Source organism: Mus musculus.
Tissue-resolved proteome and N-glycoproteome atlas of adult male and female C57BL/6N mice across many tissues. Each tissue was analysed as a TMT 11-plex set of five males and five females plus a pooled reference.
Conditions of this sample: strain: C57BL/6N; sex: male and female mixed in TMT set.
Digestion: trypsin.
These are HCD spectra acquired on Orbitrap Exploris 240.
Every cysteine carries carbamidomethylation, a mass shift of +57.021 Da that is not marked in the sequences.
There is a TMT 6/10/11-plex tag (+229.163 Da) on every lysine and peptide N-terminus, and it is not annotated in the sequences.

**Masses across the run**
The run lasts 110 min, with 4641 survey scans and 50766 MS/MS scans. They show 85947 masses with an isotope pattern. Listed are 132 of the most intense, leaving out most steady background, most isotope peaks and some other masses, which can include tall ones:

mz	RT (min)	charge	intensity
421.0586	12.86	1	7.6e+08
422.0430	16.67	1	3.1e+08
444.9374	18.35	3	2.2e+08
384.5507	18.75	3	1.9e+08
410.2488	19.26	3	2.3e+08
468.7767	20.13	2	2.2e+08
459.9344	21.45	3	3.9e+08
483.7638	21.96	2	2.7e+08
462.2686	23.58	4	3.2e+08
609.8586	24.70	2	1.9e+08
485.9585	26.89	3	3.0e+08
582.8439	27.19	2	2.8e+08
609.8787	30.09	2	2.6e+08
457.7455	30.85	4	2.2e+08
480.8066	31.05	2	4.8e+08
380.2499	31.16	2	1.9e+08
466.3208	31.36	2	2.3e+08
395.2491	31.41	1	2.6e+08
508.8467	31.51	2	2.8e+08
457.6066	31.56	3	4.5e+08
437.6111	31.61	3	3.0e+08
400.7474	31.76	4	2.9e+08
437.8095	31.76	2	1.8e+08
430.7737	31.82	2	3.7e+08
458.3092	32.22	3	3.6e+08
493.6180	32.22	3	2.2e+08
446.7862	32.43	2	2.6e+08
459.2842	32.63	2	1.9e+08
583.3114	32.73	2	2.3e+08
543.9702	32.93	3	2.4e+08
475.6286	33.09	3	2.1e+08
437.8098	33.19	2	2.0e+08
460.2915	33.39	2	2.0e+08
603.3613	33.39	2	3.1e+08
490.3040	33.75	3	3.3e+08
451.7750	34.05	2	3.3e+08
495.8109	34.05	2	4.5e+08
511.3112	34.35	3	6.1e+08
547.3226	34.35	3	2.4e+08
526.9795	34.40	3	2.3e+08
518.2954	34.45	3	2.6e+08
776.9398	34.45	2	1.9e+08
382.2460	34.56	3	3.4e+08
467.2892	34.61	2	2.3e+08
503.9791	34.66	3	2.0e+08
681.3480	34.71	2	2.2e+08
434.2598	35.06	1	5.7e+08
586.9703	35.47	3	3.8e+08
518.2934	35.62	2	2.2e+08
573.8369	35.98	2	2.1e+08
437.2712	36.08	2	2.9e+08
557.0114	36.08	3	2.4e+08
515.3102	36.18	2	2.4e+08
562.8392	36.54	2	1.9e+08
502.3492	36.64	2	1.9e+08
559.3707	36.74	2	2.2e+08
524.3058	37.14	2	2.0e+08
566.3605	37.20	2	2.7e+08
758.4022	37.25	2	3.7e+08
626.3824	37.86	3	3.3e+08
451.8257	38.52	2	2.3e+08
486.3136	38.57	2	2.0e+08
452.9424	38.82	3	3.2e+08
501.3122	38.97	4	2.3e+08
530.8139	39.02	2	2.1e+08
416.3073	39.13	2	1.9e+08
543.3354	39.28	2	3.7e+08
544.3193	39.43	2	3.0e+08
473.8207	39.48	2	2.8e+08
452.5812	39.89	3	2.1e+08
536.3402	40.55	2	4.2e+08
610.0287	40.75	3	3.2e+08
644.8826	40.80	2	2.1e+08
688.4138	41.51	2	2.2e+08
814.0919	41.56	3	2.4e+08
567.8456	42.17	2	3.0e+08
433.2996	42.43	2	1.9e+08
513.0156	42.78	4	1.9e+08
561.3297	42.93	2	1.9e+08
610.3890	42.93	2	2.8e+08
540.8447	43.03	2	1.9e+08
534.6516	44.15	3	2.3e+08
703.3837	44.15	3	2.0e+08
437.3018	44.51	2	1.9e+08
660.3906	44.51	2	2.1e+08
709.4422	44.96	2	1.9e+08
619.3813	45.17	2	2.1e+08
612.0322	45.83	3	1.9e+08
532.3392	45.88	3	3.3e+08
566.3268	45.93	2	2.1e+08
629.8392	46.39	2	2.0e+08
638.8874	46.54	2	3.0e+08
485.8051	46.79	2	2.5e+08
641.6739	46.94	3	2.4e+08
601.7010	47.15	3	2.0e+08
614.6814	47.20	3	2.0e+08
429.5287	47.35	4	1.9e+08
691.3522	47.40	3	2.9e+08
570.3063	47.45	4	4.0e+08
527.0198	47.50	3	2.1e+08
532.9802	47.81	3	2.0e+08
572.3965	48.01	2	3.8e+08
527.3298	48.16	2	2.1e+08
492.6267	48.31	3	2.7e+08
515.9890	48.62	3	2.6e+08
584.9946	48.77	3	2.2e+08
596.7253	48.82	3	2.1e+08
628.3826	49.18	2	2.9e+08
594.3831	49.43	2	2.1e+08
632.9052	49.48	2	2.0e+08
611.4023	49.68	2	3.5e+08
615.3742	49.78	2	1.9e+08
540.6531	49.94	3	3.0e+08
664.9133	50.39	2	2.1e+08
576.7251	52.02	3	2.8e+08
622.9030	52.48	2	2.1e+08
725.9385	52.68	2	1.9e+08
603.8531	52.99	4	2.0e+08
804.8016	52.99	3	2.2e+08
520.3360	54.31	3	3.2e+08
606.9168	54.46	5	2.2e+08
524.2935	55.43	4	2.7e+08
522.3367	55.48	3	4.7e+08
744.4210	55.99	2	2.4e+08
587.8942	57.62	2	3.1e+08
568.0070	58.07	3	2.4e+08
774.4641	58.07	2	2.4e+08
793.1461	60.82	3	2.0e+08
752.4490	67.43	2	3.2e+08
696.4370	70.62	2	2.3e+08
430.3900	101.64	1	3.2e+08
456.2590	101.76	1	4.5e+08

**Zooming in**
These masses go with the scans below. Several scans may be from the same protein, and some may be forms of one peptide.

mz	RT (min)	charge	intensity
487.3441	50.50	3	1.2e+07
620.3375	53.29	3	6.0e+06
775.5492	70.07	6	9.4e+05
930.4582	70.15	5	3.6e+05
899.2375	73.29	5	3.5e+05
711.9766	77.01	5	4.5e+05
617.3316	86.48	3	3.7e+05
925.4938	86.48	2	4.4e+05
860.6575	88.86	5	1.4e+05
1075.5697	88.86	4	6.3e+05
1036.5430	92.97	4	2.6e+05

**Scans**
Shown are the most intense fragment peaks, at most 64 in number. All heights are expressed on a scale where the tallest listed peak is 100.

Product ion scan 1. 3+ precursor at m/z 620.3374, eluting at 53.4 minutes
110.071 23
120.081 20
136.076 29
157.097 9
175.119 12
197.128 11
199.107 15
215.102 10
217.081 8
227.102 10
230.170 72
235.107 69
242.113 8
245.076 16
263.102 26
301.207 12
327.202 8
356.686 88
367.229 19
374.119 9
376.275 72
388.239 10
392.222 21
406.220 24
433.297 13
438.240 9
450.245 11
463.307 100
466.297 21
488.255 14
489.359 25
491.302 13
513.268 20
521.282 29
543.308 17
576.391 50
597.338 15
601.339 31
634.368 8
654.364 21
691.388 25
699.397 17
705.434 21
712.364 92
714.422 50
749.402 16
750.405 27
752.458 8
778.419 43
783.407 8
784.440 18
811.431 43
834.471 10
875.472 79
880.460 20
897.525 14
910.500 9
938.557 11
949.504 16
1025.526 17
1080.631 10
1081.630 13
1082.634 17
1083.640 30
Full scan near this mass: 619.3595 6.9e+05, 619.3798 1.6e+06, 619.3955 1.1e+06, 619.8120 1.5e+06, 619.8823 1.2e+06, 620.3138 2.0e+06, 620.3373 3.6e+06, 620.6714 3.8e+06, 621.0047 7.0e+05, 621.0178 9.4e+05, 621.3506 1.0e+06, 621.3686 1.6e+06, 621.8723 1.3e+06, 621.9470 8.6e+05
Putative IDs:
1. HVMDVVDEELSK [confident]
Protein: Lon protease homolog, mitochondrial (Lonp1, Q8CGK3)
Labelled peaks: 110.071 (imm H), 230.170 (whole tag), 356.686 (b4++), 367.229 (b1), 374.119 (internal DEE), 376.275 (y1), 406.220 (b5++), 463.307 (y2), 466.297 (b2), 513.268 (b7++), 576.391 (y3), 597.338 (b3), 705.434 (y4), 712.364 (b4), 811.431 (b5), 834.471 (y5), 910.500 (b6), 949.504 (y6), 1025.526 (b7)
Probably mixed in: EEIIPVAPEYDK [z=3] - 488.255 (b2), 491.302 (y2), 601.339 (b3), 654.364 (y3), 714.422 (b4), 783.407 (y4), 880.460 (y5)

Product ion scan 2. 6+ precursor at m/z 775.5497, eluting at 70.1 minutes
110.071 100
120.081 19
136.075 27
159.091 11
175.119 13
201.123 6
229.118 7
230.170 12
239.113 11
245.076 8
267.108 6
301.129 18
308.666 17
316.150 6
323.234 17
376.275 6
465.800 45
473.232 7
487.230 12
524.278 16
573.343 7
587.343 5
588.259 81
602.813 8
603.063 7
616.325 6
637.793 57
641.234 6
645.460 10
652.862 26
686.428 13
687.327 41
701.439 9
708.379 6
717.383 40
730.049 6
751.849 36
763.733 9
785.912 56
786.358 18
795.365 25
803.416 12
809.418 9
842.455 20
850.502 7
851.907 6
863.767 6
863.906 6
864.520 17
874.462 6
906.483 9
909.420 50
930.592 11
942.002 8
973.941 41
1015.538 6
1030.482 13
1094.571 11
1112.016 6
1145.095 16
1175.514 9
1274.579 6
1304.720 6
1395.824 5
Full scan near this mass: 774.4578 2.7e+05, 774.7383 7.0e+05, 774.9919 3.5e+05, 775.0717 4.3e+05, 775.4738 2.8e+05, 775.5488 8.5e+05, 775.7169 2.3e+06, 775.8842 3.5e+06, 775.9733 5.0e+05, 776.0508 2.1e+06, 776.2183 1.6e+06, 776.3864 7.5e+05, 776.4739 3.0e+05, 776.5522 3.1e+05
Putative IDs:
1. RDDNNESDVVESLDEIYHTGTFAQIHEMQDLGDKLR [confident]
Protein: Lon protease homolog, mitochondrial (Lonp1, Q8CGK3)
Labelled peaks: 110.071 (imm H), 120.081 (imm F), 136.075 (imm Y), 175.119 (y1), 201.123 (internal SL), 229.118 (internal VE), 230.170 (whole tag), 239.113 (internal HT), 245.076 (internal DE), 267.108 (internal HE), 301.129 (internal YH), 308.666 (b3++), 316.150 (internal VES), 323.234 (y3++), 465.800 (y6++), 487.230 (b6++), 524.278 (y11+++), 587.343 (y8++), 588.259 (b8++), 616.325 (b3), 637.793 (b9++), 645.460 (y3), 652.862 (y9++), 687.327 (b10++), 708.379 (y10-H2O++), 717.383 (y10++), 730.049 (y17+++), 751.849 (b11++), 763.733 (y18+++), 785.912 (y11++), 786.358 (b12-H2O++), 795.365 (b12++), 809.418 (y19+++), 842.455 (y12++), 851.907 (b13++), 863.767 (y20+++), 906.483 (y13++), 909.420 (b14++), 930.592 (y6), 942.002 (y14++), 973.941 (b15++), 1015.538 (y15++), 1030.482 (b16++), 1094.571 (y17++), 1112.016 (b17++), 1145.095 (y18++), 1175.514 (b8), 1274.579 (b9), 1304.720 (y9)

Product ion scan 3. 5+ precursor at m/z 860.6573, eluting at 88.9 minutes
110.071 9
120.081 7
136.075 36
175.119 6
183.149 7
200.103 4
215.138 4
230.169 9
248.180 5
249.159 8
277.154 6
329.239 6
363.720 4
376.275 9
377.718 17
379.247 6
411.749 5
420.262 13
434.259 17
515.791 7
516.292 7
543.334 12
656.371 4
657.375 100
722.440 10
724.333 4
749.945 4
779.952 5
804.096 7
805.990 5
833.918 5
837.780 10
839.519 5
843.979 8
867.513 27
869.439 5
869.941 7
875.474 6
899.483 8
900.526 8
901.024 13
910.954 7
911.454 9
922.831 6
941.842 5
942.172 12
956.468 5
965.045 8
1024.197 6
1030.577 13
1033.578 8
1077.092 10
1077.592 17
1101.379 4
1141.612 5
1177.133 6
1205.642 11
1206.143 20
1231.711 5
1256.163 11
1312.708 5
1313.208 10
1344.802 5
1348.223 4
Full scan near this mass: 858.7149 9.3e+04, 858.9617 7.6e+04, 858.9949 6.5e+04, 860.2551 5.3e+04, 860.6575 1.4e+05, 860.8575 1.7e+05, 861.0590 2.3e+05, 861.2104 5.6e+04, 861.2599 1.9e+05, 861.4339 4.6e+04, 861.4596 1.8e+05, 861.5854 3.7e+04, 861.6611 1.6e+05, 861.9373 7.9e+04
Putative IDs:
1. VVDNPIYLSDMGAALTGAESHELQDVLEETNILKR [confident]
Protein: Lon protease homolog, mitochondrial (Lonp1, Q8CGK3)
Labelled peaks: 110.071 (imm H), 136.075 (imm Y), 175.119 (y1), 200.103 (internal GAA), 215.138 (internal LT), 230.169 (whole tag), 249.159 (internal IY-CO), 277.154 (internal IY), 329.239 (b1), 543.334 (b3), 657.375 (b4), 722.440 (y10++), 779.952 (y11++), 804.096 (y19+++), 837.780 (y20+++), 839.519 (a6), 843.979 (y12++), 867.513 (b6), 875.474 (y21+++), 900.526 (y13++), 901.024 (y13++ iso1), 922.831 (y23+++), 941.842 (y24+++), 942.172 (y24+++ iso1), 965.045 (y14++), 1030.577 (b7), 1033.578 (y15++), 1077.092 (y16++), 1077.592 (y16++ iso1), 1141.612 (y17++), 1177.133 (y18++), 1205.642 (y19++), 1206.143 (y19++ iso1), 1231.711 (y8), 1256.163 (y20++), 1312.708 (y21++), 1313.208 (y21++ iso1), 1344.802 (y9), 1348.223 (y22++)

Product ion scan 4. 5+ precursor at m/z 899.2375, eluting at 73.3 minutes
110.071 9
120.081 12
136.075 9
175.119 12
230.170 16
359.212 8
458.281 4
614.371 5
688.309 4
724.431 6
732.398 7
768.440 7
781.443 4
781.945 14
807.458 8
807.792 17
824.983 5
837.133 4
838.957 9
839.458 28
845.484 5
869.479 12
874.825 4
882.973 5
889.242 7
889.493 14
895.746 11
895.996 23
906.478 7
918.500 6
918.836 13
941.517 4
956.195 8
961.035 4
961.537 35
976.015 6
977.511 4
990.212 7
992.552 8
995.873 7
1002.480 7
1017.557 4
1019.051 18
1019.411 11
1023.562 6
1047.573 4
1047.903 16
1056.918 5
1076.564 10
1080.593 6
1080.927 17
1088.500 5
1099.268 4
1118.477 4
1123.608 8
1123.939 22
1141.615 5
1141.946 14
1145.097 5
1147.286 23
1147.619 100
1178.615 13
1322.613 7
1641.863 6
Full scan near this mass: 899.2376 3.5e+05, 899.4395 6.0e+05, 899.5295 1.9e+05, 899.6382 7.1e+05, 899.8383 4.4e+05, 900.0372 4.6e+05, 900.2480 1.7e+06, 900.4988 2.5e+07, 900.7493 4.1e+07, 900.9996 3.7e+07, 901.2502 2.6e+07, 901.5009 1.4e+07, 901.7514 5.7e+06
Compared with scan 2, the neutral mass is about 156.10 Da lighter. Shared peaks include that scan's y1, y13++ and y18++. Moved by the same mass: that scan's b8 to 1019.411 (b7 here), b9 to 1118.477 (b8 here).
Putative IDs:
1. DDNNESDVVESLDEIYHTGTFAQIHEMQDLGDKLR [tentative]
Protein: Lon protease homolog, mitochondrial (Lonp1, Q8CGK3), if the peptide is right
Labelled peaks: 110.071 (imm H), 120.081 (imm F), 136.075 (imm Y), 175.119 (y1), 230.170 (whole tag), 688.309 (b4), 906.478 (y13++), 1019.411 (b7), 1118.477 (b8), 1145.097 (y18++)

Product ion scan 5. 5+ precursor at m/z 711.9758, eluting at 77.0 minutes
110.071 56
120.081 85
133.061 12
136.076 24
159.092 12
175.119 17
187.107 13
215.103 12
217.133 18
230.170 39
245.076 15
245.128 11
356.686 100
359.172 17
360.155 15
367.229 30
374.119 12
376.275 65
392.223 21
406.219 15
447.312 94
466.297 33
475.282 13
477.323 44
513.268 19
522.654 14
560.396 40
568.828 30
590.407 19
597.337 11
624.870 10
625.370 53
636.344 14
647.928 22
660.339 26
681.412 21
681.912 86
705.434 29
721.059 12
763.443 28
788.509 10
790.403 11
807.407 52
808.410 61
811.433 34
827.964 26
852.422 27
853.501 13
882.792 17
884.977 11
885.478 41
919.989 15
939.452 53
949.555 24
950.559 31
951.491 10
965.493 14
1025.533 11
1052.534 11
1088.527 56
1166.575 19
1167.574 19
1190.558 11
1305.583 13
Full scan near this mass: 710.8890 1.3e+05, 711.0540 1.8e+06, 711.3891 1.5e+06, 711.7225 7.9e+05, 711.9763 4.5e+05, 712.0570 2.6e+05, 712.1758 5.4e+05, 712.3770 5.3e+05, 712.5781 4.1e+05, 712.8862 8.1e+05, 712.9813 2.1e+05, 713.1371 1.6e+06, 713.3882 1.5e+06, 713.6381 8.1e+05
Relative to scan 1, the neutral mass is about 1696.85 Da heavier. Shared peaks include that scan's b1, b2, b3, b4++, b5, b5++, b7 and b7++.
Putative IDs:
1. HVMDVVDEELSKLALLDNHSSEFNVTR [confident]
Protein: Lon protease homolog, mitochondrial (Lonp1, Q8CGK3)
Labelled peaks: 110.071 (imm H), 120.081 (imm F), 175.119 (y1), 230.170 (whole tag), 356.686 (b4++), 367.229 (b1), 374.119 (internal DEE), 406.219 (b5++), 466.297 (b2), 513.268 (b7++), 597.337 (b3), 636.344 (y5), 811.433 (b5), 852.422 (y7), 882.792 (y21+++), 939.452 (y8), 1025.533 (b7), 1190.558 (y10), 1305.583 (y11)

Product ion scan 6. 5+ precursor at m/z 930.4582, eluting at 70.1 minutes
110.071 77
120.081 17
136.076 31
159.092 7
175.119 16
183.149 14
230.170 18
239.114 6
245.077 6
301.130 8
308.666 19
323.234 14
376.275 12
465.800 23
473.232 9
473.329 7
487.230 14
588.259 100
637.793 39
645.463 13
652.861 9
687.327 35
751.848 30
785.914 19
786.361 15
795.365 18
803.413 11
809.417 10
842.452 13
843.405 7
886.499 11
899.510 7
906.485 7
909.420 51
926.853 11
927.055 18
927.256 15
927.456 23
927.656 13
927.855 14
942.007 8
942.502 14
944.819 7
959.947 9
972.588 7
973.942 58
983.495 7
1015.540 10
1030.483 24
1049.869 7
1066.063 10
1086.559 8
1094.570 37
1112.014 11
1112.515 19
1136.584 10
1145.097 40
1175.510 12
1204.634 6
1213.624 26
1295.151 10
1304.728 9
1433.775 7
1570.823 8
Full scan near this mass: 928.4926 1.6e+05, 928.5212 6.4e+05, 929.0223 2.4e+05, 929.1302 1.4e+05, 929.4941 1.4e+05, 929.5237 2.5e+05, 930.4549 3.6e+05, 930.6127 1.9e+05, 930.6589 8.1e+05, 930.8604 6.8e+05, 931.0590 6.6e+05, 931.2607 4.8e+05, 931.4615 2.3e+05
Same neutral mass as scan 2, in a different charge state and at about the same time. The peaks in common include scan 2's y11++, y12++, y13++, y14++, y15++, y17++, y18++ and y19+++.
Putative IDs:
1. RDDNNESDVVESLDEIYHTGTFAQIHEMQDLGDKLR [confident]
Protein: Lon protease homolog, mitochondrial (Lonp1, Q8CGK3)
Labelled peaks: 110.071 (imm H), 120.081 (imm F), 136.076 (imm Y), 175.119 (y1), 230.170 (whole tag), 239.114 (internal HT), 245.077 (internal DE), 301.130 (internal YH), 308.666 (b3++), 323.234 (y3++), 465.800 (y6++), 487.230 (b6++), 588.259 (b8++), 637.793 (b9++), 645.463 (y3), 652.861 (y9++), 687.327 (b10++), 751.848 (b11++), 785.914 (y11++), 786.361 (b12-H2O++), 795.365 (b12++), 809.417 (y19+++), 842.452 (y12++), 906.485 (y13++), 909.420 (b14++), 926.853 (precursor-H2O^5), 927.055 (precursor-NH3^5), 927.256 (precursor-NH3^5 iso1), 927.456 (precursor-NH3^5 iso2), 927.656 (precursor-NH3^5 iso3), 942.007 (y14++), 942.502 (y14++ iso1), 973.942 (b15++), 1015.540 (y15++), 1030.483 (b16++), 1066.063 (y16++), 1094.570 (y17++), 1112.014 (b17++), 1112.515 (b17++ iso1), 1136.584 (y18-NH3++), 1145.097 (y18++), 1175.510 (b8), 1213.624 (y19++), 1295.151 (y20++), 1304.728 (y9), 1570.823 (y11)

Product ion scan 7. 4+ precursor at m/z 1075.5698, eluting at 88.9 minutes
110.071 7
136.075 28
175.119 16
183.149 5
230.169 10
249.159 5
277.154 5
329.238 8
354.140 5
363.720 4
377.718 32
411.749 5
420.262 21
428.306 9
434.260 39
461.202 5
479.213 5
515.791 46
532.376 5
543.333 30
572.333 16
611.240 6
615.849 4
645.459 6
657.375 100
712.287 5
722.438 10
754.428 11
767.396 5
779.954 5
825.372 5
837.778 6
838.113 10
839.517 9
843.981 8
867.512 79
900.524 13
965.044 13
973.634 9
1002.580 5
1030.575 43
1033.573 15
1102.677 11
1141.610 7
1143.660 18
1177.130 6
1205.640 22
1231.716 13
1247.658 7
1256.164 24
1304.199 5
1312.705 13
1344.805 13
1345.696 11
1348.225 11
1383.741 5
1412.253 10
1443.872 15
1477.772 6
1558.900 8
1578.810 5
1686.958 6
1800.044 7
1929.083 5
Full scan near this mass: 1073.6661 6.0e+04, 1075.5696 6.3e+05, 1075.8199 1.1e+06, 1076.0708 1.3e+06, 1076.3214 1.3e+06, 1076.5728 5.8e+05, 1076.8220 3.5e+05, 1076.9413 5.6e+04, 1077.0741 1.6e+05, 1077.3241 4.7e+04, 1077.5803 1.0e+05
The same neutral mass as scan 3, at another charge and at about the same time. Recurring here: scan 3's y15++, y17++, y18++, y19++, y20++, y20+++, y21++ and y22++.
Putative IDs:
1. VVDNPIYLSDMGAALTGAESHELQDVLEETNILKR [confident]
Protein: Lon protease homolog, mitochondrial (Lonp1, Q8CGK3)
Labelled peaks: 110.071 (imm H), 136.075 (imm Y), 175.119 (y1), 230.169 (whole tag), 249.159 (internal IY-CO), 277.154 (internal IY), 329.238 (b1), 354.140 (internal ESH), 428.306 (b2), 479.213 (internal YLSD), 532.376 (y2), 543.333 (b3), 645.459 (y3), 657.375 (b4), 722.438 (y10++), 754.428 (b5), 779.954 (y11++), 837.778 (y20+++), 838.113 (y20+++ iso1), 839.517 (a6), 843.981 (y12++), 867.512 (b6), 900.524 (y13++), 965.044 (y14++), 973.634 (y6), 1002.580 (a7), 1030.575 (b7), 1033.573 (y15++), 1102.677 (y7), 1141.610 (y17++), 1143.660 (b8), 1177.130 (y18++), 1205.640 (y19++), 1231.716 (y8), 1247.658 (y20-NH3++), 1256.164 (y20++), 1304.199 (y21-NH3++), 1312.705 (y21++), 1344.805 (y9), 1348.225 (y22++), 1383.741 (y23++), 1412.253 (y24++), 1443.872 (y10), 1477.772 (y25++), 1558.900 (y11), 1578.810 (y27++), 1686.958 (y12), 1800.044 (y13), 1929.083 (y14)

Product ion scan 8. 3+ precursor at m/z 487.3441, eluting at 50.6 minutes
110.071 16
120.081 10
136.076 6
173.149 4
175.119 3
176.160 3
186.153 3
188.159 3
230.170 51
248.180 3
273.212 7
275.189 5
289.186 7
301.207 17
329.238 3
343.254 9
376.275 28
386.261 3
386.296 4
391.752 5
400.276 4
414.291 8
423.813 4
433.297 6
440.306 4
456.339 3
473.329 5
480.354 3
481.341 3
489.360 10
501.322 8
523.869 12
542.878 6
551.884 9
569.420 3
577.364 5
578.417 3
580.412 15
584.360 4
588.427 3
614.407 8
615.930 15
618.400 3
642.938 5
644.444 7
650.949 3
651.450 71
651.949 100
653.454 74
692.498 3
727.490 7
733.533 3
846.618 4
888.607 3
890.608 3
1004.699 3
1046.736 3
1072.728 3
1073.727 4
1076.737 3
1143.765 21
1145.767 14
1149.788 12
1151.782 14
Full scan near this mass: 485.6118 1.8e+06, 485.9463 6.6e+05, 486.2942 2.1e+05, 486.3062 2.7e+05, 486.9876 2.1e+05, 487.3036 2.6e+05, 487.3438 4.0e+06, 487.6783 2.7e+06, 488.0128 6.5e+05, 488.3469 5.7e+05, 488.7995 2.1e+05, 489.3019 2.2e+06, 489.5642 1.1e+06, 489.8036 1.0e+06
Putative IDs:
1. ALSLLKK [confident]
Protein: Lon protease homolog, mitochondrial (Lonp1, Q8CGK3)
Labelled peaks: 230.170 (whole tag), 273.212 (a1), 301.207 (b1), 376.275 (y1), 386.296 (a2), 414.291 (b2), 423.813 (y3++), 473.329 (a3), 480.354 (y4++), 481.341 (precursor-H2O+++), 501.322 (b3), 523.869 (y5++), 542.878 (b6++), 580.412 (y6++), 614.407 (b4), 727.490 (b5), 733.533 (y2), 846.618 (y3), 1046.736 (y5)

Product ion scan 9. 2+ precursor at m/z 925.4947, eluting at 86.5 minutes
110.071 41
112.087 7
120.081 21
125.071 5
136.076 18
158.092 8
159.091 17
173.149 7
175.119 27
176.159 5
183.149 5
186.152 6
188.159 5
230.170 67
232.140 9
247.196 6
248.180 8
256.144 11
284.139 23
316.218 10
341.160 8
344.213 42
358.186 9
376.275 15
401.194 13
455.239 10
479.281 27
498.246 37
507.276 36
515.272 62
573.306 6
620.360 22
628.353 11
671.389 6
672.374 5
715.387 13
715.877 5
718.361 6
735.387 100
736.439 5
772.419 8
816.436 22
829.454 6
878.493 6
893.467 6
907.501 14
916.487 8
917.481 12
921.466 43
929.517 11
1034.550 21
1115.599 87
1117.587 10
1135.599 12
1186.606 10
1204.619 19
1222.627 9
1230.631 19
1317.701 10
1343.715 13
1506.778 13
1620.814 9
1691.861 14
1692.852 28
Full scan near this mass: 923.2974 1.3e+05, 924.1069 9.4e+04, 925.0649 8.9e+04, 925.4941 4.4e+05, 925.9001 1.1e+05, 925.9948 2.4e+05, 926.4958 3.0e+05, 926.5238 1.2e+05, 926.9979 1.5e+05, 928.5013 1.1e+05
Putative IDs:
1. NYLDWLTSIPWGR [confident]
Protein: Lon protease homolog, mitochondrial (Lonp1, Q8CGK3)
Labelled peaks: 112.087 (imm R-NH3), 136.076 (imm Y), 158.092 (y1-NH3), 159.091 (imm W), 175.119 (y1), 230.170 (whole tag), 232.140 (y2), 256.144 (internal PW-CO), 284.139 (internal PW), 316.218 (a1), 341.160 (internal PWG), 344.213 (b1), 401.194 (y3-NH3), 479.281 (a2), 498.246 (y4-NH3), 507.276 (b2), 515.272 (y4), 620.360 (b3), 628.353 (y5), 715.387 (y6), 718.361 (b4-NH3), 735.387 (b4), 816.436 (y7), 893.467 (a5), 916.487 (precursor-H2O++), 921.466 (b5), 929.517 (y8), 1034.550 (b6), 1115.599 (y9), 1117.587 (b7-H2O), 1135.599 (b7), 1204.619 (b8-H2O), 1222.627 (b8), 1230.631 (y10), 1317.701 (b9-H2O), 1343.715 (y11), 1506.778 (y12)

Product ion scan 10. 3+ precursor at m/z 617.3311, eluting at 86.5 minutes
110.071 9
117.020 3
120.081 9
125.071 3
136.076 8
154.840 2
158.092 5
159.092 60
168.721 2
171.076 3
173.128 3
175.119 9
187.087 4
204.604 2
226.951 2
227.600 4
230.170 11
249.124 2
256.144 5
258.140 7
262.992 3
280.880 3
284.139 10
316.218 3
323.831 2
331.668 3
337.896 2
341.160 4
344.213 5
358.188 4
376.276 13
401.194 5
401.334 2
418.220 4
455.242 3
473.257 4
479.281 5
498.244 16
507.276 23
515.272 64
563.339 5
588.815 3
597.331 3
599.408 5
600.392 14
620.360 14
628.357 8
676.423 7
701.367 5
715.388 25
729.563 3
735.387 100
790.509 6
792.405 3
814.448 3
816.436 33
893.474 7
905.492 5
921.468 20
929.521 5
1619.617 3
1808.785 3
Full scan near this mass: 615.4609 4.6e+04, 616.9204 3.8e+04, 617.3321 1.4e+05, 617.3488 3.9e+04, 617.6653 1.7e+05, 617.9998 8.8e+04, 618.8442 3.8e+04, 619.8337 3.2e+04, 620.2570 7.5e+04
The same neutral mass as scan 9, at another charge and at about the same time. The peaks in common include that scan's b4, b5, y1, y4, y5, y6, y7 and y8.
Putative IDs:
1. NYLDWLTSIPWGR [confident]
Protein: Lon protease homolog, mitochondrial (Lonp1, Q8CGK3)
Labelled peaks: 136.076 (imm Y), 158.092 (y1-NH3), 159.092 (imm W), 175.119 (y1), 230.170 (whole tag), 256.144 (internal PW-CO), 258.140 (y4++), 284.139 (internal PW), 316.218 (a1), 341.160 (internal PWG), 344.213 (b1), 401.194 (y3-NH3), 418.220 (y3), 479.281 (a2), 498.244 (y4-NH3), 507.276 (b2), 515.272 (y4), 620.360 (b3), 628.357 (y5), 715.388 (y6), 735.387 (b4), 816.436 (y7), 893.474 (a5), 921.468 (b5), 929.521 (y8)

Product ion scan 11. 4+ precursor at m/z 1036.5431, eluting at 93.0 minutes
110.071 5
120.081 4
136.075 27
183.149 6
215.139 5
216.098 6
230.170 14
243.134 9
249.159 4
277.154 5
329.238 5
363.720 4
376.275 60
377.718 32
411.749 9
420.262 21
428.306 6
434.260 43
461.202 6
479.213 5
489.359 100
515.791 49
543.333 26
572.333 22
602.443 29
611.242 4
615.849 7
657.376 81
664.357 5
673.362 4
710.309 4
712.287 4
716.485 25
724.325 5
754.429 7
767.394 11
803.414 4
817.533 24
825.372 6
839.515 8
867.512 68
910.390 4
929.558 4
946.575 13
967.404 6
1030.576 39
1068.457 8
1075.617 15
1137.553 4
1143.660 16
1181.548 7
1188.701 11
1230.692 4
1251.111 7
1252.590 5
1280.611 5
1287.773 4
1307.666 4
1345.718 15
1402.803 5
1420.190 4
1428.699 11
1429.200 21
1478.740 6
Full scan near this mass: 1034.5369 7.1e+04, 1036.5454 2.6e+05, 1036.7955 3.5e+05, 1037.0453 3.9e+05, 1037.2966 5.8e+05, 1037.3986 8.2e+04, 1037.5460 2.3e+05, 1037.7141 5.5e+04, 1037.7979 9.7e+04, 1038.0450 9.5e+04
Compared with scan 7, this peptide measures about 156.11 Da lighter. The peaks in common include scan 7's b1, b2, b3, b4, b5, b6, b7 and b8. Moved by the same mass: scan 7's y2 to 376.275 (y1 here), y3 to 489.359 (y2 here), y6 to 817.533 (y5 here), y7 to 946.575 (y6 here), y8 to 1075.617 (y7 here).
Putative IDs:
1. VVDNPIYLSDMGAALTGAESHELQDVLEETNILK [confident]
Protein: Lon protease homolog, mitochondrial (Lonp1, Q8CGK3)
Labelled peaks: 110.071 (imm H), 136.075 (imm Y), 215.139 (internal LT), 216.098 (internal TN), 230.170 (whole tag), 243.134 (internal EL), 249.159 (internal IY-CO), 277.154 (internal IY), 329.238 (b1), 376.275 (y1), 428.306 (b2), 479.213 (internal YLSD), 489.359 (y2), 543.333 (b3), 602.443 (y3), 657.376 (b4), 716.485 (y4), 754.429 (b5), 817.533 (y5), 839.515 (a6), 867.512 (b6), 946.575 (y6), 1030.576 (b7), 1075.617 (y7), 1143.660 (b8), 1188.701 (y8), 1230.692 (b9), 1287.773 (y9), 1345.718 (b10), 1402.803 (y10), 1420.190 (b25-NH3++), 1428.699 (b25++), 1429.200 (b25++ iso1)

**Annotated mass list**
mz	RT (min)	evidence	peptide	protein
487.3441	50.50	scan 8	ALSLLKK	Lonp1
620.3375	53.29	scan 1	HVMDVVDEELSK	Lonp1
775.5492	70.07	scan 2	RDDNNESDVVESLDEIYHTGTFAQIHEMQDLGDKLR	Lonp1
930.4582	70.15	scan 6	RDDNNESDVVESLDEIYHTGTFAQIHEMQDLGDKLR	Lonp1
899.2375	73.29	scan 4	DDNNESDVVESLDEIYHTGTFAQIHEMQDLGDKLR (uncertain)	Lonp1, if the peptide is right
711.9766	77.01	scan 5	HVMDVVDEELSKLALLDNHSSEFNVTR	Lonp1
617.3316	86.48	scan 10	NYLDWLTSIPWGR	Lonp1
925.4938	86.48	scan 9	NYLDWLTSIPWGR	Lonp1
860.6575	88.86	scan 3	VVDNPIYLSDMGAALTGAESHELQDVLEETNILKR	Lonp1
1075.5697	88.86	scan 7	VVDNPIYLSDMGAALTGAESHELQDVLEETNILKR	Lonp1
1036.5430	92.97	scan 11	VVDNPIYLSDMGAALTGAESHELQDVLEETNILK	Lonp1

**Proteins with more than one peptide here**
- Scans 1, 2, 3, 5, 6, 7, 8, 9, 10 and 11: 7 peptides of Lon protease homolog, mitochondrial (Lonp1, Q8CGK3). These scans cover residues 158-193, 313-347, 351-357 and 422-461 of its 949 residues. Scan 4 may belong here too.